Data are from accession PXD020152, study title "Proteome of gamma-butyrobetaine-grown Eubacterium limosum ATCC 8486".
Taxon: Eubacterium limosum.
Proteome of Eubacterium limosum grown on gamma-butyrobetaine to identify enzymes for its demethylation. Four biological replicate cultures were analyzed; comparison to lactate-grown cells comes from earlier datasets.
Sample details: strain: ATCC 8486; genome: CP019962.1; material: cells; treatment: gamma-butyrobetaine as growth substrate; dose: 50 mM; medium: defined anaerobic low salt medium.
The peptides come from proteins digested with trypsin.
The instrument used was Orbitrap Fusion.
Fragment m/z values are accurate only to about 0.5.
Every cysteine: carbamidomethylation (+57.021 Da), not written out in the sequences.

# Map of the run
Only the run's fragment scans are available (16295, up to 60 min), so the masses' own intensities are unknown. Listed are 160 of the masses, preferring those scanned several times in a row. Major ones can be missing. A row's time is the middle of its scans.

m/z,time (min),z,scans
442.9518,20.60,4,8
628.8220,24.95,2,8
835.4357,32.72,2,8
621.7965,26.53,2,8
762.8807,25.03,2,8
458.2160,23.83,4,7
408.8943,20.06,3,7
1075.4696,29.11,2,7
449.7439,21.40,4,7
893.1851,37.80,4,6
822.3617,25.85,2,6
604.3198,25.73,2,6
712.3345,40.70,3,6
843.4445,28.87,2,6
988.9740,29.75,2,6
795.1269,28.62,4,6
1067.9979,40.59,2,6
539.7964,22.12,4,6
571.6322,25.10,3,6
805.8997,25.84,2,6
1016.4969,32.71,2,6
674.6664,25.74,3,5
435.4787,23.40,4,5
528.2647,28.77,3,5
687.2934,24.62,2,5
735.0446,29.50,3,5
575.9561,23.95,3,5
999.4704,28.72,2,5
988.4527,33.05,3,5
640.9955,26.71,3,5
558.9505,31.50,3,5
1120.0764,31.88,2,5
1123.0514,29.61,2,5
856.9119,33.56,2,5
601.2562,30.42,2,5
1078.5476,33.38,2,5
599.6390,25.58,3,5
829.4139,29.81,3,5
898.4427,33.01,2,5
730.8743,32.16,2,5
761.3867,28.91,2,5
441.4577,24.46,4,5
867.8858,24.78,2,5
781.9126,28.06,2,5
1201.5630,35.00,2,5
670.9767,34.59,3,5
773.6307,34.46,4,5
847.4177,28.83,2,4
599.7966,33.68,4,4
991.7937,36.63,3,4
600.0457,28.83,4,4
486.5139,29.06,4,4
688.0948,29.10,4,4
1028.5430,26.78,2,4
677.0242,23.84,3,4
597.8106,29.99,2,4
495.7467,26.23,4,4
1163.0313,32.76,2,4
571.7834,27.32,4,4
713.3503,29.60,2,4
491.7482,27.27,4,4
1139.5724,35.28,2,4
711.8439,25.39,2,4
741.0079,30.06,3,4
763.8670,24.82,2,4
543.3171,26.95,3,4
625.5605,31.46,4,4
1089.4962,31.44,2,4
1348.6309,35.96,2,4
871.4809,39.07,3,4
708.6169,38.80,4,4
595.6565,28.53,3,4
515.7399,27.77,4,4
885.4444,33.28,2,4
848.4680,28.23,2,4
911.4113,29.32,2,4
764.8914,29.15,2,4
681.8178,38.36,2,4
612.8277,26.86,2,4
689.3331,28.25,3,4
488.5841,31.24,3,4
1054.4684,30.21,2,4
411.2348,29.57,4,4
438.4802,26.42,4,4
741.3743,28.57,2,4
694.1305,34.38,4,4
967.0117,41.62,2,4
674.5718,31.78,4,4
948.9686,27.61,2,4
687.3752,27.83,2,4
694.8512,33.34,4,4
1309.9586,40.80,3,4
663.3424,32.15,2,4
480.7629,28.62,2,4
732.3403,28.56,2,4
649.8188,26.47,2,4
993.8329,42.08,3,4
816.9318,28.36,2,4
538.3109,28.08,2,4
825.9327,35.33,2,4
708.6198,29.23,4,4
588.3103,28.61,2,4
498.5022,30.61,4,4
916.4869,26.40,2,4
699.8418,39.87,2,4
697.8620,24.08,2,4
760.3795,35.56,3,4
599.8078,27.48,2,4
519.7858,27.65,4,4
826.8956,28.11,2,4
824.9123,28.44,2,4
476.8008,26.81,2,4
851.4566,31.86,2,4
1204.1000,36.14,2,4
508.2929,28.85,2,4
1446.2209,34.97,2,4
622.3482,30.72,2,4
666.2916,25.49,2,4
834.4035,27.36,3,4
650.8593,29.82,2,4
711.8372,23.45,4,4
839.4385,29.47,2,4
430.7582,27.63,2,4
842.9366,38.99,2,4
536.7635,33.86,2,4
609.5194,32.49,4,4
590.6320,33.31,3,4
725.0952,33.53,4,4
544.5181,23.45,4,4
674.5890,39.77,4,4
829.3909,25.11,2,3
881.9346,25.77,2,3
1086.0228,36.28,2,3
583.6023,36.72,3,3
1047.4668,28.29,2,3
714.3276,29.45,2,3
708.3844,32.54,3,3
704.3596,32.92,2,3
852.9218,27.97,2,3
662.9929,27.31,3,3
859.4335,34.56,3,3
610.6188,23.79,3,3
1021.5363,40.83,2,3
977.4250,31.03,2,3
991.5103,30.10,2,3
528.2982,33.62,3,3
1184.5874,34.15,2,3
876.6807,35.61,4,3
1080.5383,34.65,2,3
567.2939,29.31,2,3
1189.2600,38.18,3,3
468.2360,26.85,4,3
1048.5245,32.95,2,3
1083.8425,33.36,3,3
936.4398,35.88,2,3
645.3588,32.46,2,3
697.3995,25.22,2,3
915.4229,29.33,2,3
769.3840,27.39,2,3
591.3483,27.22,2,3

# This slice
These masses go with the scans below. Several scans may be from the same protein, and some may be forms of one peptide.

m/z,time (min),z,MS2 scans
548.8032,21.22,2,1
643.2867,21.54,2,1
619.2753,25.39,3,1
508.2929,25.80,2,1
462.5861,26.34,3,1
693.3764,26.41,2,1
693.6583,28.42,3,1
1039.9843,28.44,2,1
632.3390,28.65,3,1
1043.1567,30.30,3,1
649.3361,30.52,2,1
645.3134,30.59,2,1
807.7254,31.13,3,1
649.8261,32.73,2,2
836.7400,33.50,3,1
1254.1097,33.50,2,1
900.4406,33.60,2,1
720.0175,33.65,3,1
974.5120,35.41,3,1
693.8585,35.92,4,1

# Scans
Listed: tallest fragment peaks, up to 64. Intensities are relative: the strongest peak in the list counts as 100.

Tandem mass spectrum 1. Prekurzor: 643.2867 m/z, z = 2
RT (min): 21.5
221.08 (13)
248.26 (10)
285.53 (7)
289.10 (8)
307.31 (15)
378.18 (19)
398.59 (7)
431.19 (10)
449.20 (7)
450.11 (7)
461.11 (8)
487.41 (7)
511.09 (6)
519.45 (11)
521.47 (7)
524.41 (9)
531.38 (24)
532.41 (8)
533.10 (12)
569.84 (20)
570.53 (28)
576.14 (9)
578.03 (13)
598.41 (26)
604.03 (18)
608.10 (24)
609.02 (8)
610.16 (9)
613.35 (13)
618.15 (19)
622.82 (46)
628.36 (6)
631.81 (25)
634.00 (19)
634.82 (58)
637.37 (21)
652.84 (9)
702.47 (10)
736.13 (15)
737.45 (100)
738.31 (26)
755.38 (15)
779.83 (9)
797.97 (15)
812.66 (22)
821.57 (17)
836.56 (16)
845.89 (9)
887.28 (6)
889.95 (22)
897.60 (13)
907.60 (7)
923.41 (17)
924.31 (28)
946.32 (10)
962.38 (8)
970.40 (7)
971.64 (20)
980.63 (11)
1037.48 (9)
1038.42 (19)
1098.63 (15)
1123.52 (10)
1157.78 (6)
Top candidate: FTNSVCQAACK
Posterior probability: 0.99
From: Carbohydrate kinase (B2M23_10880, A0AAC9QUM3)
Interpreted peaks:
221.08 (13) a2
248.26 (10) ?
285.53 (7) ?
289.10 (8) ?
307.31 (15) y2
378.18 (19) y3
398.59 (7) ?
431.19 (10) ?
449.20 (7) y4
450.11 (7) b4
461.11 (8) ?
487.41 (7) ?
511.09 (6) ?
519.45 (11) y9^2+
521.47 (7) a5
524.41 (9) ?
531.38 (24) b5-H2O
532.41 (8) ?
533.10 (12) ?
569.84 (20) y10^2+
570.53 (28) ?
576.14 (9) ?
578.03 (13) ?
598.41 (26) ?
604.03 (18) ?
608.10 (24) ?
609.02 (8) ?
610.16 (9) ?
613.35 (13) ?
618.15 (19) ?
622.82 (46) ?
628.36 (6) ?
631.81 (25) ?
634.00 (19) ?
634.82 (58) ?
637.37 (21) ?
652.84 (9) ?
702.47 (10) ?
736.13 (15) ?
737.45 (100) y6
738.31 (26) y6 M+1
755.38 (15) ?
779.83 (9) ?
797.97 (15) ?
812.66 (22) ?
821.57 (17) ?
836.56 (16) y7
845.89 (9) ?
887.28 (6) ?
889.95 (22) ?
897.60 (13) ?
907.60 (7) ?
923.41 (17) y8
924.31 (28) ?
946.32 (10) ?
962.38 (8) ?
970.40 (7) ?
971.64 (20) ?
980.63 (11) ?
1037.48 (9) y9
1038.42 (19) ?
1098.63 (15) ?
1123.52 (10) ?
1157.78 (6) ?

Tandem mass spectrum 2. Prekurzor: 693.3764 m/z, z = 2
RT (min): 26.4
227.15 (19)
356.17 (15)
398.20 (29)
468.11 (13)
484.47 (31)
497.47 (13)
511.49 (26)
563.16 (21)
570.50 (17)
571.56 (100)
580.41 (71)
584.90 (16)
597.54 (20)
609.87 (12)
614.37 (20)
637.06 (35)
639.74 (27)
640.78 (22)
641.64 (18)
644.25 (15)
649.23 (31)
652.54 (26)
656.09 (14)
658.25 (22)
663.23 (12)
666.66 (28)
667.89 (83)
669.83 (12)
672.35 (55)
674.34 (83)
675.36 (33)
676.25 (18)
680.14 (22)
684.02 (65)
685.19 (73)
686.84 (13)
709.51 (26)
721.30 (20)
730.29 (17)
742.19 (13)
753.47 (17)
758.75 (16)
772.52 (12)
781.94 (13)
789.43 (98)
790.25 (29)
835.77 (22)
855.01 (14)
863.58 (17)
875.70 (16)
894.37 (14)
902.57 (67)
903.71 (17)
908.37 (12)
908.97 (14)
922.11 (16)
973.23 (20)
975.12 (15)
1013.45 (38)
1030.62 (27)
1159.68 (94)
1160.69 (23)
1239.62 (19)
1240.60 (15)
Top candidate: IIEQLDYINHK
Posterior probability: 0.99
From: Carbohydrate kinase (B2M23_10880, A0AAC9QUM3)
Interpreted peaks:
227.15 (19) b2
356.17 (15) b3
398.20 (29) y3
468.11 (13) ?
484.47 (31) b4
497.47 (13) ?
511.49 (26) y4
563.16 (21) ?
570.50 (17) ?
571.56 (100) ?
580.41 (71) y9^2+ or b5-NH3
584.90 (16) ?
597.54 (20) b5
609.87 (12) ?
614.37 (20) ?
637.06 (35) y10^2+
639.74 (27) ?
640.78 (22) ?
641.64 (18) ?
644.25 (15) ?
649.23 (31) ?
652.54 (26) ?
656.09 (14) ?
658.25 (22) ?
663.23 (12) ?
666.66 (28) ?
667.89 (83) ?
669.83 (12) ?
672.35 (55) ?
674.34 (83) y5
675.36 (33) y5 M+1
676.25 (18) ?
680.14 (22) ?
684.02 (65) precursor-H2O^2+
685.19 (73) ?
686.84 (13) ?
709.51 (26) ?
721.30 (20) ?
730.29 (17) ?
742.19 (13) ?
753.47 (17) ?
758.75 (16) ?
772.52 (12) y6-NH3
781.94 (13) ?
789.43 (98) y6
790.25 (29) y6 M+1
835.77 (22) ?
855.01 (14) ?
863.58 (17) ?
875.70 (16) b7
894.37 (14) ?
902.57 (67) y7
903.71 (17) y7 M+1
908.37 (12) ?
908.97 (14) ?
922.11 (16) ?
973.23 (20) ?
975.12 (15) ?
1013.45 (38) ?
1030.62 (27) y8
1159.68 (94) y9
1160.69 (23) y9 M+1
1239.62 (19) b10
1240.60 (15) b10 M+1

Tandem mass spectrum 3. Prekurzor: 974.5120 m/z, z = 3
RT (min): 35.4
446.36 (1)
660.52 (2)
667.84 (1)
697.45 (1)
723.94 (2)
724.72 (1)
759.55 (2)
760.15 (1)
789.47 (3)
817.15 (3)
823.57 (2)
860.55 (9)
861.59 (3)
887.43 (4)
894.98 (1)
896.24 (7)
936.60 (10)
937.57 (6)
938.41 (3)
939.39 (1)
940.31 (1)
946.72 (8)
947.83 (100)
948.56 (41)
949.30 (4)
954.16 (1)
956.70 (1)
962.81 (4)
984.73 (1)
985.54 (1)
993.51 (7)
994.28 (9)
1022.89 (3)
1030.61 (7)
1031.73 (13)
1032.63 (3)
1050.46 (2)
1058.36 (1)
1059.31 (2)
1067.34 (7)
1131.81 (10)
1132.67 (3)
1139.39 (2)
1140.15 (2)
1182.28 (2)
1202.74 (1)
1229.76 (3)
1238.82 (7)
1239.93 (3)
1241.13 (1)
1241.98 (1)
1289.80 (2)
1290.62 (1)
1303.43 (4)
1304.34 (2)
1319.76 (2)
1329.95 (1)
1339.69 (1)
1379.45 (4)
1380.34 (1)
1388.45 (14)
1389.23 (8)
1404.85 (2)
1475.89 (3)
Top candidate: NAVRPGEVLPN[Deamidated]GQIADSATGIAETLEAVK
Posterior probability: 0.95
From: Selenium-dependent xanthine dehydrogenase (xdh, A0ABT5UPW7)
Interpreted peaks:
446.36 (1) ?
660.52 (2) ?
667.84 (1) ?
697.45 (1) ?
723.94 (2) b14^2+
724.72 (1) ?
759.55 (2) ?
760.15 (1) ?
789.47 (3) y7
817.15 (3) b16^2+
823.57 (2) ?
860.55 (9) y8
861.59 (3) y8 M+1
887.43 (4) ?
894.98 (1) ?
896.24 (7) b18^2+
936.60 (10) b9
937.57 (6) ?
938.41 (3) ?
939.39 (1) ?
940.31 (1) ?
946.72 (8) b19^2+
947.83 (100) ?
948.56 (41) ?
949.30 (4) ?
954.16 (1) ?
956.70 (1) ?
962.81 (4) ?
984.73 (1) ?
985.54 (1) ?
993.51 (7) y20^2+
994.28 (9) ?
1022.89 (3) ?
1030.61 (7) y10
1031.73 (13) b21^2+
1032.63 (3) ?
1050.46 (2) ?
1058.36 (1) ?
1059.31 (2) ?
1067.34 (7) b22^2+
1131.81 (10) b23^2+ or y11
1132.67 (3) ?
1139.39 (2) ?
1140.15 (2) ?
1182.28 (2) ?
1202.74 (1) ?
1229.76 (3) b25-H2O^2+
1238.82 (7) b25^2+
1239.93 (3) ?
1241.13 (1) ?
1241.98 (1) ?
1289.80 (2) y13
1290.62 (1) y13 M+1
1303.43 (4) b26^2+
1304.34 (2) ?
1319.76 (2) ?
1329.95 (1) ?
1339.69 (1) ?
1379.45 (4) b28-H2O^2+
1380.34 (1) ?
1388.45 (14) b28^2+
1389.23 (8) ?
1404.85 (2) y14
1475.89 (3) y15

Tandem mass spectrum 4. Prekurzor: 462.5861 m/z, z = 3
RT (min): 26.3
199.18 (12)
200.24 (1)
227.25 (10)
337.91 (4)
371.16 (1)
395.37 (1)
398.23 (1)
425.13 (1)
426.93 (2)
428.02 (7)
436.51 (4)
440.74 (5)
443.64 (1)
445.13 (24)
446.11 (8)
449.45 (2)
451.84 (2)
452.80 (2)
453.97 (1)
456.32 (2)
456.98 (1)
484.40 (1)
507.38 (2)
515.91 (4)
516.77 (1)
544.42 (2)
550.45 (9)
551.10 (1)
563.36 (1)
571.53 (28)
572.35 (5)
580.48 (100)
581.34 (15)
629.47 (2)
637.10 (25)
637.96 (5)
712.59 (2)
Top candidate: IIEQLDYINHK
Posterior probability: 0.99
From: Carbohydrate kinase (B2M23_10880, A0AAC9QUM3)
Interpreted peaks:
199.18 (12) a2
200.24 (1) ?
227.25 (10) b2
337.91 (4) y5^2+
371.16 (1) ?
395.37 (1) ?
398.23 (1) ?
425.13 (1) ?
426.93 (2) ?
428.02 (7) ?
436.51 (4) ?
440.74 (5) ?
443.64 (1) ?
445.13 (24) ?
446.11 (8) ?
449.45 (2) ?
451.84 (2) ?
452.80 (2) ?
453.97 (1) ?
456.32 (2) ?
456.98 (1) ?
484.40 (1) ?
507.38 (2) ?
515.91 (4) y8^2+
516.77 (1) ?
544.42 (2) ?
550.45 (9) ?
551.10 (1) ?
563.36 (1) ?
571.53 (28) y9-H2O^2+
572.35 (5) ?
580.48 (100) y9^2+
581.34 (15) ?
629.47 (2) ?
637.10 (25) y10^2+
637.96 (5) ?
712.59 (2) ?

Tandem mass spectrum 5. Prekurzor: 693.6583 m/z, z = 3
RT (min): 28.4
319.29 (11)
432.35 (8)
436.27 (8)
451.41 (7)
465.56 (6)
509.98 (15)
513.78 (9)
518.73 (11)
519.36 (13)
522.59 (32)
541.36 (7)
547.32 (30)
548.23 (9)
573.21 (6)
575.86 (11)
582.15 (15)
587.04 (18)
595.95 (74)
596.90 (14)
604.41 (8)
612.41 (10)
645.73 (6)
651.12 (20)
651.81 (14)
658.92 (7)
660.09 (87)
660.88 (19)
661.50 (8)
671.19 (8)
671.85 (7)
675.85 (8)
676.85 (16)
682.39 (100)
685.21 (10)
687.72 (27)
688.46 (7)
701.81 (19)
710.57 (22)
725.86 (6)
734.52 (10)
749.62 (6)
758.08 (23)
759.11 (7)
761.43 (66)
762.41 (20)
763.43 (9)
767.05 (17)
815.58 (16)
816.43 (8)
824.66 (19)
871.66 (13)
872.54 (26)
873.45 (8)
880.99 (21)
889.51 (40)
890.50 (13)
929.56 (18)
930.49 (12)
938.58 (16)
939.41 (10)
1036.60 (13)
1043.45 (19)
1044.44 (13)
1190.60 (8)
Top candidate: ACTHAAGPYNFQTIDIDGK
Posterior probability: 0.99
From: Selenium-dependent xanthine dehydrogenase (xdh, A0ABT5UPW7)
Interpreted peaks:
319.29 (11) y3
432.35 (8) y4
436.27 (8) ?
451.41 (7) ?
465.56 (6) ?
509.98 (15) y9-H2O^2+
513.78 (9) ?
518.73 (11) y9^2+
519.36 (13) ?
522.59 (32) b10^2+
541.36 (7) b5
547.32 (30) y5
548.23 (9) y5 M+1
573.21 (6) ?
575.86 (11) y10^2+
582.15 (15) ?
587.04 (18) ?
595.95 (74) b11^2+
596.90 (14) ?
604.41 (8) ?
612.41 (10) b6
645.73 (6) ?
651.12 (20) ?
651.81 (14) ?
658.92 (7) ?
660.09 (87) b12^2+
660.88 (19) ?
661.50 (8) ?
671.19 (8) ?
671.85 (7) ?
675.85 (8) ?
676.85 (16) ?
682.39 (100) ?
685.21 (10) ?
687.72 (27) precursor-H2O^3+
688.46 (7) ?
701.81 (19) ?
710.57 (22) b13^2+
725.86 (6) ?
734.52 (10) y13^2+
749.62 (6) ?
758.08 (23) b14-H2O^2+
759.11 (7) ?
761.43 (66) y7
762.41 (20) y7 M+1
763.43 (9) ?
767.05 (17) b14^2+
815.58 (16) b15-H2O^2+
816.43 (8) ?
824.66 (19) b15^2+
871.66 (13) ?
872.54 (26) ?
873.45 (8) ?
880.99 (21) b16^2+
889.51 (40) y8
890.50 (13) y8 M+1
929.56 (18) b17-H2O^2+ or b9
930.49 (12) ?
938.58 (16) b17^2+
939.41 (10) ?
1036.60 (13) y9
1043.45 (19) b10
1044.44 (13) b10 M+1
1190.60 (8) b11

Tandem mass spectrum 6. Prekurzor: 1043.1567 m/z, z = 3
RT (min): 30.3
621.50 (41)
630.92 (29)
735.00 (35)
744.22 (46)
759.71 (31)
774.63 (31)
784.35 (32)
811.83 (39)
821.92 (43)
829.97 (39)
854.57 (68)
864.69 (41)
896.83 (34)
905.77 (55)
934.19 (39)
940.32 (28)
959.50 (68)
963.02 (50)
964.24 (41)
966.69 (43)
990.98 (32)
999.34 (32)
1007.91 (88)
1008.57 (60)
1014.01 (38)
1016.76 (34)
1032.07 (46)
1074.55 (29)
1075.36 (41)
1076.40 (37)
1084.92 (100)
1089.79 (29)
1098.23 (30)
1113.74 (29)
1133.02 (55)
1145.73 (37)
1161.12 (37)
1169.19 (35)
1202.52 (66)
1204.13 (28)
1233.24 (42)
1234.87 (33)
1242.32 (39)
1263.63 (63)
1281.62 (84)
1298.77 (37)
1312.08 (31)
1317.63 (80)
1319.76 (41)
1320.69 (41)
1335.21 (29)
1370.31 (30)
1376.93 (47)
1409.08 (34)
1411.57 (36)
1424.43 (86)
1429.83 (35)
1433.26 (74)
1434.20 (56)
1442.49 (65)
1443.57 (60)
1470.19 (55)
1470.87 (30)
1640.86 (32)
Top candidate: ETASVNATHHPILDYCGGEDSVEWTIPK with an M+1 precursor
Posterior probability: 0.55
Could also be: ETASVN[Deamidated]ATHHPILDYCGGEDSVEWTIPK (confidence 0.20)
Deamidation and a 13C precursor both add about 1 Da.
From: Carbohydrate kinase (B2M23_10880, A0AAC9QUM3), if the peptide is right
Interpreted peaks (best match):
621.50 (41) ?
630.92 (29) y11^2+
735.00 (35) ?
744.22 (46) b14^2+
759.71 (31) ?
774.63 (31) ?
784.35 (32) ?
811.83 (39) ?
821.92 (43) ?
829.97 (39) ?
854.57 (68) ?
864.69 (41) ?
896.83 (34) ?
905.77 (55) b16^2+
934.19 (39) b17^2+
940.32 (28) ?
959.50 (68) y8
963.02 (50) ?
964.24 (41) ?
966.69 (43) ?
990.98 (32) ?
999.34 (32) ?
1007.91 (88) ?
1008.57 (60) ?
1014.01 (38) ?
1016.76 (34) ?
1032.07 (46) ?
1074.55 (29) y9
1075.36 (41) ?
1076.40 (37) ?
1084.92 (100) b20^2+
1089.79 (29) ?
1098.23 (30) ?
1113.74 (29) ?
1133.02 (55) ?
1145.73 (37) ?
1161.12 (37) ?
1169.19 (35) ?
1202.52 (66) ?
1204.13 (28) ?
1233.24 (42) ?
1234.87 (33) ?
1242.32 (39) b23^2+
1263.63 (63) ?
1281.62 (84) ?
1298.77 (37) ?
1312.08 (31) ?
1317.63 (80) y12
1319.76 (41) ?
1320.69 (41) ?
1335.21 (29) b24^2+
1370.31 (30) ?
1376.93 (47) ?
1409.08 (34) ?
1411.57 (36) ?
1424.43 (86) ?
1429.83 (35) ?
1433.26 (74) ?
1434.20 (56) ?
1442.49 (65) b26^2+
1443.57 (60) ?
1470.19 (55) ?
1470.87 (30) ?
1640.86 (32) y14

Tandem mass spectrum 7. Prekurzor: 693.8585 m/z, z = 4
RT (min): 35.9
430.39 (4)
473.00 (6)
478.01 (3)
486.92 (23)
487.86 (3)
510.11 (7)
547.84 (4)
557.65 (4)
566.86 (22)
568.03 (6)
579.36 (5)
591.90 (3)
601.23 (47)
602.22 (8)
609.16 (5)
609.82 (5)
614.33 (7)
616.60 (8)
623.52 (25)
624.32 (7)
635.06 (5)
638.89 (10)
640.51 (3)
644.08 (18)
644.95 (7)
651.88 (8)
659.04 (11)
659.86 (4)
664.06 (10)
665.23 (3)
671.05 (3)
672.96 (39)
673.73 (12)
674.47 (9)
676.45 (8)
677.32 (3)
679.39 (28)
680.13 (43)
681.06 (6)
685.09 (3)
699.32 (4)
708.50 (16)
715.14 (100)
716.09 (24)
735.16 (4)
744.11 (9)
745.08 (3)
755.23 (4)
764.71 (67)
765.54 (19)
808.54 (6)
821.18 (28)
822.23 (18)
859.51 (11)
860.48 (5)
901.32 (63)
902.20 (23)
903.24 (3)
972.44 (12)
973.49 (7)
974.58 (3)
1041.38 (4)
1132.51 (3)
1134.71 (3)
Top candidate: TTHYIGDAICLVAAETPEILEEAKK
Posterior probability: 0.90
From: Selenium-dependent xanthine dehydrogenase (xdh, A0ABT5UPW7)
Interpreted peaks:
430.39 (4) ?
473.00 (6) ?
478.01 (3) ?
486.92 (23) b9^2+
487.86 (3) ?
510.11 (7) ?
547.84 (4) ?
557.65 (4) ?
566.86 (22) b10^2+
568.03 (6) ?
579.36 (5) ?
591.90 (3) ?
601.23 (47) y16^3+
602.22 (8) ?
609.16 (5) ?
609.82 (5) ?
614.33 (7) ?
616.60 (8) ?
623.52 (25) b11^2+
624.32 (7) ?
635.06 (5) ?
638.89 (10) y17^3+
640.51 (3) ?
644.08 (18) y11^2+
644.95 (7) ?
651.88 (8) ?
659.04 (11) ?
659.86 (4) ?
664.06 (10) b12-H2O^2+
665.23 (3) ?
671.05 (3) ?
672.96 (39) b12^2+
673.73 (12) ?
674.47 (9) ?
676.45 (8) ?
677.32 (3) ?
679.39 (28) y12^2+
680.13 (43) ?
681.06 (6) ?
685.09 (3) ?
699.32 (4) ?
708.50 (16) b13^2+
715.14 (100) y13^2+
716.09 (24) ?
735.16 (4) ?
744.11 (9) b14^2+
745.08 (3) ?
755.23 (4) ?
764.71 (67) y14^2+
765.54 (19) ?
808.54 (6) b15^2+
821.18 (28) y15^2+
822.23 (18) ?
859.51 (11) b8
860.48 (5) b8 M+1
901.32 (63) y16^2+
902.20 (23) ?
903.24 (3) ?
972.44 (12) b9
973.49 (7) b9 M+1
974.58 (3) ?
1041.38 (4) ?
1132.51 (3) b10
1134.71 (3) ?

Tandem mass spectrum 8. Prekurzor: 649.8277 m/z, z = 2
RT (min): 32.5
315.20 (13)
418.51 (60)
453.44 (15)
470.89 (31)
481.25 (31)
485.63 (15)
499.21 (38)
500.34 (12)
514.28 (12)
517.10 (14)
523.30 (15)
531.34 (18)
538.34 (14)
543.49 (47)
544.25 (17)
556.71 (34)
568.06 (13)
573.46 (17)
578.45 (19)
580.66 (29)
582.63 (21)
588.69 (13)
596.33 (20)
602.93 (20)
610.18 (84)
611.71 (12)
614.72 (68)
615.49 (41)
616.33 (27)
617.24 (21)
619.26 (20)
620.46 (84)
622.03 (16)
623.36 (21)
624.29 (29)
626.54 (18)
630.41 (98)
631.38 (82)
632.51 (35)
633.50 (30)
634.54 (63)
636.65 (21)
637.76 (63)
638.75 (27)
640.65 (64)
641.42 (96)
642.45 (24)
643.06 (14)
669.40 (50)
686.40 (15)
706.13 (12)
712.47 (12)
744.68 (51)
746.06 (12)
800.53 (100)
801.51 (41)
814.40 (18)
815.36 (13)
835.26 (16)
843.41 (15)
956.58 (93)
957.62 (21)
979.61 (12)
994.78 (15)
Top candidate: N[Deamidated]AGVGVGLPDWGR
Posterior probability: 0.50
From: Selenium-dependent xanthine dehydrogenase (xdh, A0ABT5UPW7), if the peptide is right
Interpreted peaks:
315.20 (13) a4
418.51 (60) ?
453.44 (15) ?
470.89 (31) ?
481.25 (31) ?
485.63 (15) ?
499.21 (38) b6
500.34 (12) b6 M+1
514.28 (12) ?
517.10 (14) ?
523.30 (15) ?
531.34 (18) ?
538.34 (14) b7-H2O
543.49 (47) ?
544.25 (17) ?
556.71 (34) ?
568.06 (13) ?
573.46 (17) ?
578.45 (19) ?
580.66 (29) ?
582.63 (21) ?
588.69 (13) ?
596.33 (20) ?
602.93 (20) ?
610.18 (84) ?
611.71 (12) ?
614.72 (68) ?
615.49 (41) ?
616.33 (27) ?
617.24 (21) ?
619.26 (20) ?
620.46 (84) ?
622.03 (16) ?
623.36 (21) ?
624.29 (29) ?
626.54 (18) ?
630.41 (98) y5
631.38 (82) ?
632.51 (35) ?
633.50 (30) ?
634.54 (63) ?
636.65 (21) ?
637.76 (63) ?
638.75 (27) ?
640.65 (64) precursor-H2O^2+
641.42 (96) ?
642.45 (24) ?
643.06 (14) ?
669.40 (50) b8
686.40 (15) ?
706.13 (12) ?
712.47 (12) ?
744.68 (51) ?
746.06 (12) ?
800.53 (100) y7
801.51 (41) y7 M+1
814.40 (18) ?
815.36 (13) ?
835.26 (16) ?
843.41 (15) ?
956.58 (93) y9
957.62 (21) y9 M+1
979.61 (12) ?
994.78 (15) ?

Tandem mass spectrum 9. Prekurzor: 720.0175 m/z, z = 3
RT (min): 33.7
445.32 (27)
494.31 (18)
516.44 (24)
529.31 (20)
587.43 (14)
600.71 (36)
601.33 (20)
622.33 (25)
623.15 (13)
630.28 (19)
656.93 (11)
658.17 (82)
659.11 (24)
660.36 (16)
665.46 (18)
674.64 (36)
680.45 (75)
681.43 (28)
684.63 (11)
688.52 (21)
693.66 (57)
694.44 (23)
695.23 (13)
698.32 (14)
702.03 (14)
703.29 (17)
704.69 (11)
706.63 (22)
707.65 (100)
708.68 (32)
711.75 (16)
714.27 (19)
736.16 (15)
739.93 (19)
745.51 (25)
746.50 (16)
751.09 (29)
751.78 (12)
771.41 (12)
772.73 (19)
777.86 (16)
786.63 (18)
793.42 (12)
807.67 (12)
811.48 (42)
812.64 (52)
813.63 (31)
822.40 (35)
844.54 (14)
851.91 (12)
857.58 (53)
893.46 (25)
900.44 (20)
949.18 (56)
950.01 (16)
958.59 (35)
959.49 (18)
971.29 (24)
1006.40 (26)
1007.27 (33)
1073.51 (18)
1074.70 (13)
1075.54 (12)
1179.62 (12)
Top candidate: DKTLAELEGQDFMGEYLAK
Posterior probability: 0.99
From: Selenium-dependent xanthine dehydrogenase (xdh, A0ABT5UPW7)
Interpreted peaks:
445.32 (27) ?
494.31 (18) y4
516.44 (24) ?
529.31 (20) b5
587.43 (14) ?
600.71 (36) b11^2+
601.33 (20) ?
622.33 (25) ?
623.15 (13) ?
630.28 (19) ?
656.93 (11) ?
658.17 (82) b6
659.11 (24) b6 M+1
660.36 (16) ?
665.46 (18) ?
674.64 (36) b12^2+
680.45 (75) y6
681.43 (28) y6 M+1
684.63 (11) ?
688.52 (21) ?
693.66 (57) ?
694.44 (23) ?
695.23 (13) ?
698.32 (14) ?
702.03 (14) ?
703.29 (17) ?
704.69 (11) ?
706.63 (22) ?
707.65 (100) ?
708.68 (32) ?
711.75 (16) ?
714.27 (19) precursor-H2O^3+
736.16 (15) ?
739.93 (19) b13^2+
745.51 (25) ?
746.50 (16) ?
751.09 (29) y13^2+
751.78 (12) ?
771.41 (12) b7
772.73 (19) ?
777.86 (16) ?
786.63 (18) ?
793.42 (12) y7-H2O
807.67 (12) ?
811.48 (42) y7
812.64 (52) ?
813.63 (31) ?
822.40 (35) ?
844.54 (14) ?
851.91 (12) ?
857.58 (53) ?
893.46 (25) ?
900.44 (20) b8
949.18 (56) ?
950.01 (16) ?
958.59 (35) y8
959.49 (18) y8 M+1
971.29 (24) b17^2+
1006.40 (26) ?
1007.27 (33) ?
1073.51 (18) y9
1074.70 (13) y9 M+1
1075.54 (12) ?
1179.62 (12) ?

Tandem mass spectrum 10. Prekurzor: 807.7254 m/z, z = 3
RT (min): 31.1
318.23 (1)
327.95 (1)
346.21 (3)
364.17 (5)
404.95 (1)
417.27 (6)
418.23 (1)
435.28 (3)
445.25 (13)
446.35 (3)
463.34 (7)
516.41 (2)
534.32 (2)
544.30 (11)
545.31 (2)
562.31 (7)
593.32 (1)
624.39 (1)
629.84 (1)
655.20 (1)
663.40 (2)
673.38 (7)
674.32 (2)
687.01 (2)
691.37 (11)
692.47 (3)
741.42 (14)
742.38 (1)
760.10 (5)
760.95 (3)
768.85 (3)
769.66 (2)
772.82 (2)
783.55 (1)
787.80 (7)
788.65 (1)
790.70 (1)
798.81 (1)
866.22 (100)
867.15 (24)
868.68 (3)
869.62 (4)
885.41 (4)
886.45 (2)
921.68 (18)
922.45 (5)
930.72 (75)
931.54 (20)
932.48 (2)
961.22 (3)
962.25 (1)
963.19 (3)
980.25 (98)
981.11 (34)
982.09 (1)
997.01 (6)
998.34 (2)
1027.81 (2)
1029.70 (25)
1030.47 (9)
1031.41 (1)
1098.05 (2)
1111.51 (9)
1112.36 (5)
Top candidate: EAYVVEPNPETHAVYEGIFEK
Posterior probability: 0.90
From: Carbohydrate kinase (B2M23_10880, A0AAC9QUM3)
Interpreted peaks:
318.23 (1) ?
327.95 (1) ?
346.21 (3) ?
364.17 (5) b3
404.95 (1) ?
417.27 (6) ?
418.23 (1) ?
435.28 (3) a4
445.25 (13) b4-H2O
446.35 (3) b4-H2O M+1
463.34 (7) b4
516.41 (2) ?
534.32 (2) ?
544.30 (11) b5-H2O
545.31 (2) b5-H2O M+1
562.31 (7) b5
593.32 (1) ?
624.39 (1) ?
629.84 (1) ?
655.20 (1) ?
663.40 (2) a6
673.38 (7) b6-H2O
674.32 (2) b6-H2O M+1
687.01 (2) ?
691.37 (11) b6
692.47 (3) b6 M+1
741.42 (14) y19^3+
742.38 (1) ?
760.10 (5) ?
760.95 (3) ?
768.85 (3) b14^2+
769.66 (2) ?
772.82 (2) ?
783.55 (1) ?
787.80 (7) ?
788.65 (1) ?
790.70 (1) ?
798.81 (1) ?
866.22 (100) y15^2+
867.15 (24) ?
868.68 (3) ?
869.62 (4) ?
885.41 (4) ?
886.45 (2) ?
921.68 (18) y16-H2O^2+
922.45 (5) ?
930.72 (75) y16^2+
931.54 (20) ?
932.48 (2) ?
961.22 (3) ?
962.25 (1) ?
963.19 (3) ?
980.25 (98) y17^2+
981.11 (34) ?
982.09 (1) ?
997.01 (6) ?
998.34 (2) ?
1027.81 (2) ?
1029.70 (25) y18^2+
1030.47 (9) ?
1031.41 (1) ?
1098.05 (2) ?
1111.51 (9) y19^2+ or b10-NH3
1112.36 (5) ?

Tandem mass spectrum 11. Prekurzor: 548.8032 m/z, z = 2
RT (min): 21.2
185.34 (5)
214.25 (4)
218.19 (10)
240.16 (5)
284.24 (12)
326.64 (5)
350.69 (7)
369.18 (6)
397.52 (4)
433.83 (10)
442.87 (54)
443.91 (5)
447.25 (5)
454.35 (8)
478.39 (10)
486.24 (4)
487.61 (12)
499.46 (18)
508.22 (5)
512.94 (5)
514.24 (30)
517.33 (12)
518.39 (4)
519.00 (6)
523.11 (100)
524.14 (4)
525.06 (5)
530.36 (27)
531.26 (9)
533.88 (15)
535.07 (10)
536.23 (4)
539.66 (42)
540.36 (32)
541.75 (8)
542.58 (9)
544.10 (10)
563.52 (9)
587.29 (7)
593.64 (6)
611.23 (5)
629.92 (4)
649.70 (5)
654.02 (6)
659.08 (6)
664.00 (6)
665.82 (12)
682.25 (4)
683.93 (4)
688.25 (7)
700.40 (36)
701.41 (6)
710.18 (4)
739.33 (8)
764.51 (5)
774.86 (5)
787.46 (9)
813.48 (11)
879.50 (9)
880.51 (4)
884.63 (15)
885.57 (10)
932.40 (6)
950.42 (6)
Top candidate: VLAIHTDEAK
Posterior probability: 0.99
From: Selenium-dependent xanthine dehydrogenase (xdh, A0ABT5UPW7)
Interpreted peaks:
185.34 (5) a2
214.25 (4) ?
218.19 (10) y2
240.16 (5) ?
284.24 (12) b3
326.64 (5) ?
350.69 (7) y6^2+
369.18 (6) ?
397.52 (4) ?
433.83 (10) y8-H2O^2+
442.87 (54) y8^2+
443.91 (5) ?
447.25 (5) ?
454.35 (8) ?
478.39 (10) ?
486.24 (4) ?
487.61 (12) ?
499.46 (18) y9^2+
508.22 (5) ?
512.94 (5) ?
514.24 (30) ?
517.33 (12) ?
518.39 (4) ?
519.00 (6) ?
523.11 (100) ?
524.14 (4) ?
525.06 (5) ?
530.36 (27) ?
531.26 (9) ?
533.88 (15) ?
535.07 (10) ?
536.23 (4) ?
539.66 (42) precursor-H2O^2+
540.36 (32) ?
541.75 (8) ?
542.58 (9) ?
544.10 (10) ?
563.52 (9) ?
587.29 (7) ?
593.64 (6) ?
611.23 (5) ?
629.92 (4) ?
649.70 (5) ?
654.02 (6) ?
659.08 (6) ?
664.00 (6) ?
665.82 (12) ?
682.25 (4) ?
683.93 (4) ?
688.25 (7) ?
700.40 (36) y6
701.41 (6) y6 M+1
710.18 (4) ?
739.33 (8) ?
764.51 (5) ?
774.86 (5) ?
787.46 (9) ?
813.48 (11) y7
879.50 (9) b8
880.51 (4) b8 M+1
884.63 (15) y8
885.57 (10) y8 M+1
932.40 (6) ?
950.42 (6) b9

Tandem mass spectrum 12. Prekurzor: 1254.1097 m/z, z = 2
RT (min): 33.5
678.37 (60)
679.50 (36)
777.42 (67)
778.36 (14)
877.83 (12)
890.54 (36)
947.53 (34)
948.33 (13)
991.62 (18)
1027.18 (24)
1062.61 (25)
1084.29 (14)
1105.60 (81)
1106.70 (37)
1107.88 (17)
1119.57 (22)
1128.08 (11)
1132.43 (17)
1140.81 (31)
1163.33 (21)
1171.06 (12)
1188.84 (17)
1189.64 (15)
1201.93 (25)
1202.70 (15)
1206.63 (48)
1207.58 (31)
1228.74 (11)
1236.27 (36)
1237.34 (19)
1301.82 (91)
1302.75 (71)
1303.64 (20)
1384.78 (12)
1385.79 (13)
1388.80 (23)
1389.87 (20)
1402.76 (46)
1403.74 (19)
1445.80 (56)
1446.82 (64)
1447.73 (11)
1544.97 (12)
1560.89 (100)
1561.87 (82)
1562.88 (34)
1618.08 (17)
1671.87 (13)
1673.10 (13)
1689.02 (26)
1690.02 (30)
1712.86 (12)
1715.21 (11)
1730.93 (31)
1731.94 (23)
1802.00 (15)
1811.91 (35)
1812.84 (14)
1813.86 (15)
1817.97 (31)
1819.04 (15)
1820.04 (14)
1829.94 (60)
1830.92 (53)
Top candidate: NIIDSFEQN[Deamidated]GSPVNTIVGCGGVTK
Posterior probability: 0.98
From: Carbohydrate kinase (B2M23_10880, A0AAC9QUM3)
Interpreted peaks:
678.37 (60) y7
679.50 (36) ?
777.42 (67) y8
778.36 (14) y8 M+1
877.83 (12) ?
890.54 (36) y9
947.53 (34) b8
948.33 (13) ?
991.62 (18) y10
1027.18 (24) ?
1062.61 (25) b9
1084.29 (14) y21^2+
1105.60 (81) y11
1106.70 (37) y11 M+1
1107.88 (17) ?
1119.57 (22) b10
1128.08 (11) ?
1132.43 (17) ?
1140.81 (31) y22^2+
1163.33 (21) ?
1171.06 (12) ?
1188.84 (17) ?
1189.64 (15) ?
1201.93 (25) ?
1202.70 (15) ?
1206.63 (48) b11
1207.58 (31) b11 M+1
1228.74 (11) ?
1236.27 (36) ?
1237.34 (19) ?
1301.82 (91) y13
1302.75 (71) y13 M+1
1303.64 (20) ?
1384.78 (12) b13-H2O
1385.79 (13) b13-NH3
1388.80 (23) y14
1389.87 (20) y14 M+1
1402.76 (46) b13
1403.74 (19) b13 M+1
1445.80 (56) y15
1446.82 (64) ?
1447.73 (11) ?
1544.97 (12) ?
1560.89 (100) y16
1561.87 (82) y16 M+1
1562.88 (34) ?
1618.08 (17) ?
1671.87 (13) y17-NH3
1673.10 (13) ?
1689.02 (26) y17
1690.02 (30) y17 M+1
1712.86 (12) b16-H2O
1715.21 (11) ?
1730.93 (31) b16
1731.94 (23) b16 M+1
1802.00 (15) a17
1811.91 (35) b17-H2O
1812.84 (14) b17-H2O M+1
1813.86 (15) ?
1817.97 (31) y18
1819.04 (15) y18 M+1
1820.04 (14) ?
1829.94 (60) b17
1830.92 (53) b17 M+1

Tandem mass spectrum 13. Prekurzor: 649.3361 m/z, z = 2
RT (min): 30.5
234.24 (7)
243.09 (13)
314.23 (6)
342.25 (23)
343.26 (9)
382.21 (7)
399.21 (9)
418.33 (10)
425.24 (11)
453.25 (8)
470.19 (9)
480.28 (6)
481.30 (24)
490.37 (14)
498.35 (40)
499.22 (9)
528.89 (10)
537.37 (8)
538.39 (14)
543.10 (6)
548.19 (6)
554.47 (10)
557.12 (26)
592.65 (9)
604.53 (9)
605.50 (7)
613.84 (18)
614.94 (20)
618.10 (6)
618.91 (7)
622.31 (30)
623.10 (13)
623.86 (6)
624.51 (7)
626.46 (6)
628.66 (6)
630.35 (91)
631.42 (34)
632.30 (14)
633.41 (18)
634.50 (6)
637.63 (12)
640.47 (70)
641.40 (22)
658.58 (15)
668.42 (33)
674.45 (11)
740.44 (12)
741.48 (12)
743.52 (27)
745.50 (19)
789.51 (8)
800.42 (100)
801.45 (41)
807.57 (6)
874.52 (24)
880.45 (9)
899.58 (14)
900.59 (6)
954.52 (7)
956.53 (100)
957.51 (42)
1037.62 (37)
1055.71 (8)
Top candidate: NAGVGVGLPDWGR
Posterior probability: 0.99
From: Selenium-dependent xanthine dehydrogenase (xdh, A0ABT5UPW7)
Interpreted peaks:
234.24 (7) ?
243.09 (13) b3
314.23 (6) a4
342.25 (23) b4
343.26 (9) ?
382.21 (7) b5-NH3
399.21 (9) b5
418.33 (10) y3
425.24 (11) ?
453.25 (8) ?
470.19 (9) ?
480.28 (6) b6-H2O
481.30 (24) b6-NH3
490.37 (14) ?
498.35 (40) b6
499.22 (9) b6 M+1
528.89 (10) ?
537.37 (8) b7-H2O
538.39 (14) b7-NH3
543.10 (6) ?
548.19 (6) ?
554.47 (10) ?
557.12 (26) y11^2+
592.65 (9) y12^2+
604.53 (9) ?
605.50 (7) ?
613.84 (18) ?
614.94 (20) ?
618.10 (6) ?
618.91 (7) ?
622.31 (30) ?
623.10 (13) ?
623.86 (6) ?
624.51 (7) ?
626.46 (6) ?
628.66 (6) ?
630.35 (91) y5
631.42 (34) y5 M+1
632.30 (14) ?
633.41 (18) ?
634.50 (6) ?
637.63 (12) ?
640.47 (70) precursor-H2O^2+
641.40 (22) ?
658.58 (15) ?
668.42 (33) b8
674.45 (11) ?
740.44 (12) ?
741.48 (12) ?
743.52 (27) y6
745.50 (19) ?
789.51 (8) ?
800.42 (100) y7
801.45 (41) y7 M+1
807.57 (6) ?
874.52 (24) ?
880.45 (9) b10
899.58 (14) y8
900.59 (6) y8 M+1
954.52 (7) ?
956.53 (100) y9
957.51 (42) y9 M+1
1037.62 (37) ?
1055.71 (8) y10

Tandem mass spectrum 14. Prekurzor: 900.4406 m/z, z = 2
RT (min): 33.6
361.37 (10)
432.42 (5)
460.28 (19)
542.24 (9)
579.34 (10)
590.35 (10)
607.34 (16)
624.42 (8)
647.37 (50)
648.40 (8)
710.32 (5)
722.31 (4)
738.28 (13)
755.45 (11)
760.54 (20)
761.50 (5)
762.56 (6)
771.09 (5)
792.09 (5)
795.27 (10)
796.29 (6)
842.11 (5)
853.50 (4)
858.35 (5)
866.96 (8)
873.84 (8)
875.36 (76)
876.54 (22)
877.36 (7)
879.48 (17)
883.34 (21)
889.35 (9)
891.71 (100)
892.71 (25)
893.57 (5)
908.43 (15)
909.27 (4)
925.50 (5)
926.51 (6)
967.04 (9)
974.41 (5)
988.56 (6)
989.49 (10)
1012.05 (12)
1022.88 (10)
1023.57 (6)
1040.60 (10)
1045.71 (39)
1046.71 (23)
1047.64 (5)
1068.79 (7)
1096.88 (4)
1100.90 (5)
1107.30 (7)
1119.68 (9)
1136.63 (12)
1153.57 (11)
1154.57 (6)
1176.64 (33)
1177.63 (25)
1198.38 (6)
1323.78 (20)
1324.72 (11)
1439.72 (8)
Top candidate: QANYFMGIDLGTQSVR
Posterior probability: 0.99
From: Carbohydrate kinase (B2M23_10880, A0AAC9QUM3)
Interpreted peaks:
361.37 (10) y3
432.42 (5) ?
460.28 (19) b4-NH3
542.24 (9) ?
579.34 (10) ?
590.35 (10) y5
607.34 (16) b5-NH3
624.42 (8) b5
647.37 (50) y6
648.40 (8) y6 M+1
710.32 (5) ?
722.31 (4) ?
738.28 (13) b6-NH3
755.45 (11) b6
760.54 (20) y7
761.50 (5) y7 M+1
762.56 (6) ?
771.09 (5) ?
792.09 (5) ?
795.27 (10) b7-NH3
796.29 (6) b7-NH3 M+1
842.11 (5) ?
853.50 (4) ?
858.35 (5) ?
866.96 (8) ?
873.84 (8) ?
875.36 (76) y8
876.54 (22) y8 M+1
877.36 (7) ?
879.48 (17) ?
883.34 (21) ?
889.35 (9) ?
891.71 (100) precursor-H2O^2+
892.71 (25) ?
893.57 (5) ?
908.43 (15) b8-NH3
909.27 (4) b8-NH3 M+1
925.50 (5) b8
926.51 (6) ?
967.04 (9) ?
974.41 (5) ?
988.56 (6) y9
989.49 (10) ?
1012.05 (12) ?
1022.88 (10) ?
1023.57 (6) b9-NH3
1040.60 (10) b9
1045.71 (39) y10
1046.71 (23) y10 M+1
1047.64 (5) ?
1068.79 (7) ?
1096.88 (4) ?
1100.90 (5) ?
1107.30 (7) ?
1119.68 (9) ?
1136.63 (12) b10-NH3
1153.57 (11) b10
1154.57 (6) b10 M+1
1176.64 (33) y11
1177.63 (25) y11 M+1
1198.38 (6) ?
1323.78 (20) y12
1324.72 (11) y12 M+1
1439.72 (8) b13

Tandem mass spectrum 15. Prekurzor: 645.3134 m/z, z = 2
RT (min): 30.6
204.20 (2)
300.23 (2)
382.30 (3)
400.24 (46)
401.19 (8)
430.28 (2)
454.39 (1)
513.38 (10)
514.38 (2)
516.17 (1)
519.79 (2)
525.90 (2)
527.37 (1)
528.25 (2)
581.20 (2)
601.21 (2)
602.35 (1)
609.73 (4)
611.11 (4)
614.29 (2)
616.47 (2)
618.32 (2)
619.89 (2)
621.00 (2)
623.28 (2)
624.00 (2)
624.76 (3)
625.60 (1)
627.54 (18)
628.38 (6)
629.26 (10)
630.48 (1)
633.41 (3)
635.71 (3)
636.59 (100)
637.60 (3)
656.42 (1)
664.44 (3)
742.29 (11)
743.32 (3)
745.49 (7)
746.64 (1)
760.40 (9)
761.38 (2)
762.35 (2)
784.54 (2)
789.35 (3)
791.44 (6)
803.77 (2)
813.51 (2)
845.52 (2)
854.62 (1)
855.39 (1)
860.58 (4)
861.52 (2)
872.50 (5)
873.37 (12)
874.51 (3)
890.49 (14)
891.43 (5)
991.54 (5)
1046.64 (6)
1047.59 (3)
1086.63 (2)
Top candidate: QDWDTMIPVGK
Posterior probability: 0.99
From: Selenium-dependent xanthine dehydrogenase (xdh, A0ABT5UPW7)
Interpreted peaks:
204.20 (2) y2
300.23 (2) ?
382.30 (3) y4-H2O
400.24 (46) y4
401.19 (8) y4 M+1
430.28 (2) b3
454.39 (1) ?
513.38 (10) y5
514.38 (2) y5 M+1
516.17 (1) ?
519.79 (2) ?
525.90 (2) ?
527.37 (1) ?
528.25 (2) b4-NH3
581.20 (2) ?
601.21 (2) ?
602.35 (1) ?
609.73 (4) ?
611.11 (4) ?
614.29 (2) ?
616.47 (2) ?
618.32 (2) a5
619.89 (2) ?
621.00 (2) ?
623.28 (2) ?
624.00 (2) ?
624.76 (3) ?
625.60 (1) ?
627.54 (18) y6-NH3
628.38 (6) ?
629.26 (10) b5-NH3
630.48 (1) ?
633.41 (3) ?
635.71 (3) ?
636.59 (100) precursor-H2O^2+
637.60 (3) ?
656.42 (1) ?
664.44 (3) ?
742.29 (11) ?
743.32 (3) ?
745.49 (7) y7
746.64 (1) y7 M+1
760.40 (9) b6-NH3
761.38 (2) b6-NH3 M+1
762.35 (2) ?
784.54 (2) ?
789.35 (3) ?
791.44 (6) ?
803.77 (2) ?
813.51 (2) ?
845.52 (2) ?
854.62 (1) ?
855.39 (1) ?
860.58 (4) y8
861.52 (2) y8 M+1
872.50 (5) b7-H2O
873.37 (12) b7-NH3
874.51 (3) b7-NH3 M+1
890.49 (14) b7
891.43 (5) b7 M+1
991.54 (5) ?
1046.64 (6) y9
1047.59 (3) y9 M+1
1086.63 (2) ?

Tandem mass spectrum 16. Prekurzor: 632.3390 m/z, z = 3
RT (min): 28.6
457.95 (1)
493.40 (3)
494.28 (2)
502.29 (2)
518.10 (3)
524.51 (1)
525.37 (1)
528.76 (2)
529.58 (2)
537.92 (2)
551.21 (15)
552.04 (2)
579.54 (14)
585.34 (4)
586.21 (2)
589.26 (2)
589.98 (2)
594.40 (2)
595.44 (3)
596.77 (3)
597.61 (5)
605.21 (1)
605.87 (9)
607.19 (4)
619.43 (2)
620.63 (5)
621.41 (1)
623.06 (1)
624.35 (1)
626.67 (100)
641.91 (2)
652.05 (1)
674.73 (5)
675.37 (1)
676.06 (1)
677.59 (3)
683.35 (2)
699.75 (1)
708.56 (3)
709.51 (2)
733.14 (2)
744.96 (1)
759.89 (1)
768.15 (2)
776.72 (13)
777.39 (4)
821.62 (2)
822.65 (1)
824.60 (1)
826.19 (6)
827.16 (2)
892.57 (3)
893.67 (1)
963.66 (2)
Top candidate: EDVSVQHHAALIAYLTK
Posterior probability: 0.99
From: Selenium-dependent xanthine dehydrogenase (xdh, A0ABT5UPW7)
Interpreted peaks:
457.95 (1) ?
493.40 (3) ?
494.28 (2) ?
502.29 (2) ?
518.10 (3) ?
524.51 (1) ?
525.37 (1) ?
528.76 (2) ?
529.58 (2) ?
537.92 (2) b10^2+
551.21 (15) y10^2+ or y15^3+
552.04 (2) ?
579.54 (14) ?
585.34 (4) ?
586.21 (2) ?
589.26 (2) ?
589.98 (2) ?
594.40 (2) b11^2+
595.44 (3) y5
596.77 (3) ?
597.61 (5) ?
605.21 (1) ?
605.87 (9) ?
607.19 (4) ?
619.43 (2) ?
620.63 (5) ?
621.41 (1) ?
623.06 (1) ?
624.35 (1) ?
626.67 (100) precursor-H2O^3+
641.91 (2) ?
652.05 (1) ?
674.73 (5) ?
675.37 (1) ?
676.06 (1) ?
677.59 (3) ?
683.35 (2) ?
699.75 (1) ?
708.56 (3) y6
709.51 (2) y6 M+1
733.14 (2) y13^2+
744.96 (1) ?
759.89 (1) ?
768.15 (2) ?
776.72 (13) y14^2+
777.39 (4) b7-H2O
821.62 (2) y7
822.65 (1) y7 M+1
824.60 (1) ?
826.19 (6) y15^2+
827.16 (2) ?
892.57 (3) y8
893.67 (1) y8 M+1
963.66 (2) ?

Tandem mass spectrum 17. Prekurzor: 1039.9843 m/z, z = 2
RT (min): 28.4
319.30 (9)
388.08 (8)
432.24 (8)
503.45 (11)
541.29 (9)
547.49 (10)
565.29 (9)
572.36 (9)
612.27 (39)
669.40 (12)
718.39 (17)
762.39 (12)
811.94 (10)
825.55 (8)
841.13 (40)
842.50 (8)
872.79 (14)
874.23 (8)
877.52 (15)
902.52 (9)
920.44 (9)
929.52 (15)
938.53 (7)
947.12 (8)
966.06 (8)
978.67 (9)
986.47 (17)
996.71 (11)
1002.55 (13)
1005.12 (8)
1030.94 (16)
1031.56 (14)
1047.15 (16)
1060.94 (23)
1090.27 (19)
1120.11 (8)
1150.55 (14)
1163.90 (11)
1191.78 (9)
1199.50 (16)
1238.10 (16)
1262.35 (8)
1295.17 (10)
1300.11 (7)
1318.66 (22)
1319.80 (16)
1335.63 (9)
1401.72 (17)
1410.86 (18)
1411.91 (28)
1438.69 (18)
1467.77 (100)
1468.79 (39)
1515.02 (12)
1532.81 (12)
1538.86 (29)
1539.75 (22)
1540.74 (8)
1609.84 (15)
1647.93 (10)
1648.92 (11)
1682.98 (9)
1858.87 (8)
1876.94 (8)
The same neutral mass as scan 5, in a different charge state and at about the same time. The peaks in common include scan 5's b5, b6, b17^2+, y3, y4 and y5.
Top candidate: ACTHAAGPYNFQTIDIDGK
Posterior probability: 0.99
From: Selenium-dependent xanthine dehydrogenase (xdh, A0ABT5UPW7)
Interpreted peaks:
319.30 (9) y3
388.08 (8) ?
432.24 (8) y4
503.45 (11) ?
541.29 (9) b5
547.49 (10) y5
565.29 (9) ?
572.36 (9) ?
612.27 (39) b6
669.40 (12) b7
718.39 (17) ?
762.39 (12) ?
811.94 (10) ?
825.55 (8) ?
841.13 (40) ?
842.50 (8) ?
872.79 (14) ?
874.23 (8) y16^2+
877.52 (15) ?
902.52 (9) ?
920.44 (9) ?
929.52 (15) b9
938.53 (7) b17^2+
947.12 (8) ?
966.06 (8) ?
978.67 (9) ?
986.47 (17) ?
996.71 (11) ?
1002.55 (13) ?
1005.12 (8) ?
1030.94 (16) precursor-H2O^2+
1031.56 (14) ?
1047.15 (16) ?
1060.94 (23) ?
1090.27 (19) ?
1120.11 (8) ?
1150.55 (14) y10
1163.90 (11) ?
1191.78 (9) ?
1199.50 (16) ?
1238.10 (16) ?
1262.35 (8) ?
1295.17 (10) ?
1300.11 (7) ?
1318.66 (22) b12
1319.80 (16) b12 M+1
1335.63 (9) ?
1401.72 (17) b13-H2O
1410.86 (18) y12
1411.91 (28) ?
1438.69 (18) ?
1467.77 (100) y13
1468.79 (39) y13 M+1
1515.02 (12) ?
1532.81 (12) b14
1538.86 (29) y14
1539.75 (22) y14 M+1
1540.74 (8) ?
1609.84 (15) y15
1647.93 (10) b15
1648.92 (11) b15 M+1
1682.98 (9) ?
1858.87 (8) b17-NH3
1876.94 (8) ?

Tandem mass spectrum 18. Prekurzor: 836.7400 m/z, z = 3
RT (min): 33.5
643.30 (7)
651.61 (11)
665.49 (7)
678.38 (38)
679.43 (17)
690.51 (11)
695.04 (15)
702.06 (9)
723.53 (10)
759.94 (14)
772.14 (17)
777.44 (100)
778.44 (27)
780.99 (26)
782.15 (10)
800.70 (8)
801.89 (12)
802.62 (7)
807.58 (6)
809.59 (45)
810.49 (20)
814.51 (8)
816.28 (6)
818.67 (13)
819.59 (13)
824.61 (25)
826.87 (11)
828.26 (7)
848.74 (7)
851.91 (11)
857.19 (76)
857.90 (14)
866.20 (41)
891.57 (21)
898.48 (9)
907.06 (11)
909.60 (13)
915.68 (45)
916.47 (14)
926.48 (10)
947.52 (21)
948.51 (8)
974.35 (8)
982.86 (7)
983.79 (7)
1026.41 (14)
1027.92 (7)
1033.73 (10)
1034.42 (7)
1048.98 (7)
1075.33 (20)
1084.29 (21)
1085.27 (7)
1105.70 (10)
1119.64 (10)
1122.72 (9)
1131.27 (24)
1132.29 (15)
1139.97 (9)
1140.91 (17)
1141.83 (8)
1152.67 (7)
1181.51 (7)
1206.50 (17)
Top candidate: NIIDSFEQN[Deamidated]GSPVNTIVGCGGVTK with an M+1 precursor
Posterior probability: 0.90
From: Carbohydrate kinase (B2M23_10880, A0AAC9QUM3)
Interpreted peaks:
643.30 (7) ?
651.61 (11) y13^2+
665.49 (7) ?
678.38 (38) y7
679.43 (17) y7 M+1
690.51 (11) b6
695.04 (15) y14^2+
702.06 (9) b13^2+
723.53 (10) y15^2+
759.94 (14) ?
772.14 (17) ?
777.44 (100) y8
778.44 (27) y8 M+1
780.99 (26) y16^2+
782.15 (10) ?
800.70 (8) ?
801.89 (12) ?
802.62 (7) ?
807.58 (6) ?
809.59 (45) b15^2+
810.49 (20) ?
814.51 (8) ?
816.28 (6) ?
818.67 (13) ?
819.59 (13) ?
824.61 (25) ?
826.87 (11) ?
828.26 (7) ?
848.74 (7) ?
851.91 (11) ?
857.19 (76) b16-H2O^2+
857.90 (14) ?
866.20 (41) b16^2+
891.57 (21) ?
898.48 (9) ?
907.06 (11) ?
909.60 (13) y18^2+
915.68 (45) b17^2+
916.47 (14) ?
926.48 (10) ?
947.52 (21) b8
948.51 (8) b8 M+1
974.35 (8) ?
982.86 (7) ?
983.79 (7) ?
1026.41 (14) ?
1027.92 (7) ?
1033.73 (10) ?
1034.42 (7) ?
1048.98 (7) ?
1075.33 (20) ?
1084.29 (21) y21^2+
1085.27 (7) ?
1105.70 (10) y11
1119.64 (10) b10
1122.72 (9) ?
1131.27 (24) ?
1132.29 (15) ?
1139.97 (9) ?
1140.91 (17) y22^2+
1141.83 (8) ?
1152.67 (7) ?
1181.51 (7) ?
1206.50 (17) b11

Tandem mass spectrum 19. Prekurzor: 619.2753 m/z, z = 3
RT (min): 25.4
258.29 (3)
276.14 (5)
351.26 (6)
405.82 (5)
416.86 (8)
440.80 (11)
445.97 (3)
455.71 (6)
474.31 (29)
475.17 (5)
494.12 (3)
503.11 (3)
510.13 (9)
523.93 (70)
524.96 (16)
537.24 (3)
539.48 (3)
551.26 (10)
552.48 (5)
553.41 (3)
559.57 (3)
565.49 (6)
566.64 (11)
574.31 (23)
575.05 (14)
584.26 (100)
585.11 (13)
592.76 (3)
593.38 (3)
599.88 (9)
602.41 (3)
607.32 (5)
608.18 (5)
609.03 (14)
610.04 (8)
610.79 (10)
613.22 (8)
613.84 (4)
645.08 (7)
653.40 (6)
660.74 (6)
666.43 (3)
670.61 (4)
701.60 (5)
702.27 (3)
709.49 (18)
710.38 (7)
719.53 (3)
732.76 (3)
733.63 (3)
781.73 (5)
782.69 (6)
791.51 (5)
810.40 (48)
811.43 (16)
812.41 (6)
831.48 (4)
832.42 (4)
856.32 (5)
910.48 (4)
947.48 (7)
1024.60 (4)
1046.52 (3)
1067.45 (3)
Top candidate: RHPFYMDVTSACDEK
Posterior probability: 0.99
From: Selenium-dependent xanthine dehydrogenase (xdh, A0ABT5UPW7)
Interpreted peaks:
258.29 (3) y2-H2O
276.14 (5) ?
351.26 (6) ?
405.82 (5) y7^2+
416.86 (8) b6^2+
440.80 (11) ?
445.97 (3) ?
455.71 (6) ?
474.31 (29) b7^2+
475.17 (5) ?
494.12 (3) ?
503.11 (3) ?
510.13 (9) ?
523.93 (70) b8^2+
524.96 (16) ?
537.24 (3) ?
539.48 (3) ?
551.26 (10) y4
552.48 (5) ?
553.41 (3) ?
559.57 (3) ?
565.49 (6) ?
566.64 (11) ?
574.31 (23) b9^2+
575.05 (14) ?
584.26 (100) ?
585.11 (13) ?
592.76 (3) ?
593.38 (3) ?
599.88 (9) ?
602.41 (3) ?
607.32 (5) ?
608.18 (5) ?
609.03 (14) b10-H2O^2+
610.04 (8) ?
610.79 (10) ?
613.22 (8) ?
613.84 (4) ?
645.08 (7) ?
653.40 (6) b11^2+
660.74 (6) ?
666.43 (3) ?
670.61 (4) ?
701.60 (5) ?
702.27 (3) ?
709.49 (18) y6
710.38 (7) y6 M+1
719.53 (3) ?
732.76 (3) ?
733.63 (3) ?
781.73 (5) ?
782.69 (6) ?
791.51 (5) ?
810.40 (48) y7
811.43 (16) y7 M+1
812.41 (6) ?
831.48 (4) ?
832.42 (4) b6
856.32 (5) ?
910.48 (4) ?
947.48 (7) b7
1024.60 (4) y9
1046.52 (3) b8
1067.45 (3) ?

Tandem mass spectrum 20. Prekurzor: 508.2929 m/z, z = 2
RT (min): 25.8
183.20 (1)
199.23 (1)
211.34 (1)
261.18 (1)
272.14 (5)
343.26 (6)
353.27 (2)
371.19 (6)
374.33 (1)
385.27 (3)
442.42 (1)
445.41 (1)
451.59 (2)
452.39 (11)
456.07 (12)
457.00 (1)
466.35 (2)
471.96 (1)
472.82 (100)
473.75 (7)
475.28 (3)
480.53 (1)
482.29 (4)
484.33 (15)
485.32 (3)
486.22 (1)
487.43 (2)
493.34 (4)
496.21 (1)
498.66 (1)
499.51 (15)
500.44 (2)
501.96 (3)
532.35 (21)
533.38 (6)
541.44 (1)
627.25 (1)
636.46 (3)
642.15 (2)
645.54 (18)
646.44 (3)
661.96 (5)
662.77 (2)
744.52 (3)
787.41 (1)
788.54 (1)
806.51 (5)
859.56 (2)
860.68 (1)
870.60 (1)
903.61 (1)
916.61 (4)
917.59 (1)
Top candidate: VGDVLGTINK
Posterior probability: 0.99
From: Carbohydrate kinase (B2M23_10880, A0AAC9QUM3)
Interpreted peaks:
183.20 (1) ?
199.23 (1) ?
211.34 (1) ?
261.18 (1) ?
272.14 (5) b3
343.26 (6) a4
353.27 (2) ?
371.19 (6) b4
374.33 (1) ?
385.27 (3) ?
442.42 (1) ?
445.41 (1) ?
451.59 (2) ?
452.39 (11) ?
456.07 (12) ?
457.00 (1) ?
466.35 (2) ?
471.96 (1) ?
472.82 (100) ?
473.75 (7) ?
475.28 (3) y4
480.53 (1) ?
482.29 (4) ?
484.33 (15) b5
485.32 (3) b5 M+1
486.22 (1) ?
487.43 (2) ?
493.34 (4) ?
496.21 (1) ?
498.66 (1) ?
499.51 (15) precursor-H2O^2+
500.44 (2) ?
501.96 (3) ?
532.35 (21) y5
533.38 (6) y5 M+1
541.44 (1) ?
627.25 (1) ?
636.46 (3) ?
642.15 (2) ?
645.54 (18) y6
646.44 (3) y6 M+1
661.96 (5) ?
662.77 (2) ?
744.52 (3) y7
787.41 (1) ?
788.54 (1) ?
806.51 (5) ?
859.56 (2) y8
860.68 (1) y8 M+1
870.60 (1) ?
903.61 (1) ?
916.61 (4) y9
917.59 (1) y9 M+1

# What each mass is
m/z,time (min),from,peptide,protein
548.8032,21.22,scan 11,VLAIHTDEAK,xdh
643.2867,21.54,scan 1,FTNSVCQAACK,Carbohydrate kinase (A0AAC9QUM3)
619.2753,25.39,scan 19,RHPFYMDVTSACDEK,xdh
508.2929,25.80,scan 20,VGDVLGTINK,Carbohydrate kinase (A0AAC9QUM3)
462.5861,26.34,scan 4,IIEQLDYINHK,Carbohydrate kinase (A0AAC9QUM3)
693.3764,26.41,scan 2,IIEQLDYINHK,Carbohydrate kinase (A0AAC9QUM3)
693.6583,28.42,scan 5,ACTHAAGPYNFQTIDIDGK,xdh
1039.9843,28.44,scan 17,ACTHAAGPYNFQTIDIDGK,xdh
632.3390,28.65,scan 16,EDVSVQHHAALIAYLTK,xdh
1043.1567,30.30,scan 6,ETASVNATHHPILDYCGGEDSVEWTIPK with an M+1 precursor (uncertain),"Carbohydrate kinase (A0AAC9QUM3), if the peptide is right"
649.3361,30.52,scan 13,NAGVGVGLPDWGR,xdh
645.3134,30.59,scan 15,QDWDTMIPVGK,xdh
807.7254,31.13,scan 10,EAYVVEPNPETHAVYEGIFEK,Carbohydrate kinase (A0AAC9QUM3)
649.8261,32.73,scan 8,N[Deamidated]AGVGVGLPDWGR (uncertain),"xdh, if the peptide is right"
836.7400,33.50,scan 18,NIIDSFEQN[Deamidated]GSPVNTIVGCGGVTK with an M+1 precursor,Carbohydrate kinase (A0AAC9QUM3)
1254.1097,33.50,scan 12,NIIDSFEQN[Deamidated]GSPVNTIVGCGGVTK,Carbohydrate kinase (A0AAC9QUM3)
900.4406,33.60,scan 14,QANYFMGIDLGTQSVR,Carbohydrate kinase (A0AAC9QUM3)
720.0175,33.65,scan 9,DKTLAELEGQDFMGEYLAK,xdh
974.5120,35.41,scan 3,NAVRPGEVLPN[Deamidated]GQIADSATGIAETLEAVK,xdh
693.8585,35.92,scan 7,TTHYIGDAICLVAAETPEILEEAKK,xdh

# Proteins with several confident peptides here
- Scans 1, 2, 4, 10, 12, 14, 18 and 20: 6 peptides of Carbohydrate kinase (B2M23_10880, A0AAC9QUM3). These scans cover residues 3-18, 157-167, 172-182, 216-225, 391-414 and 467-487 of its 501 residues. Scan 6 may belong here too.
- Scans 3, 5, 7, 9, 11, 13, 15, 16, 17 and 19: 9 peptides of Selenium-dependent xanthine dehydrogenase (xdh, A0ABT5UPW7). These scans cover residues 206-215, 240-275, 402-418, 437-451, 479-497, 543-571, 588-600 and 684-702 of its 856 residues. Scan 8 may belong here too.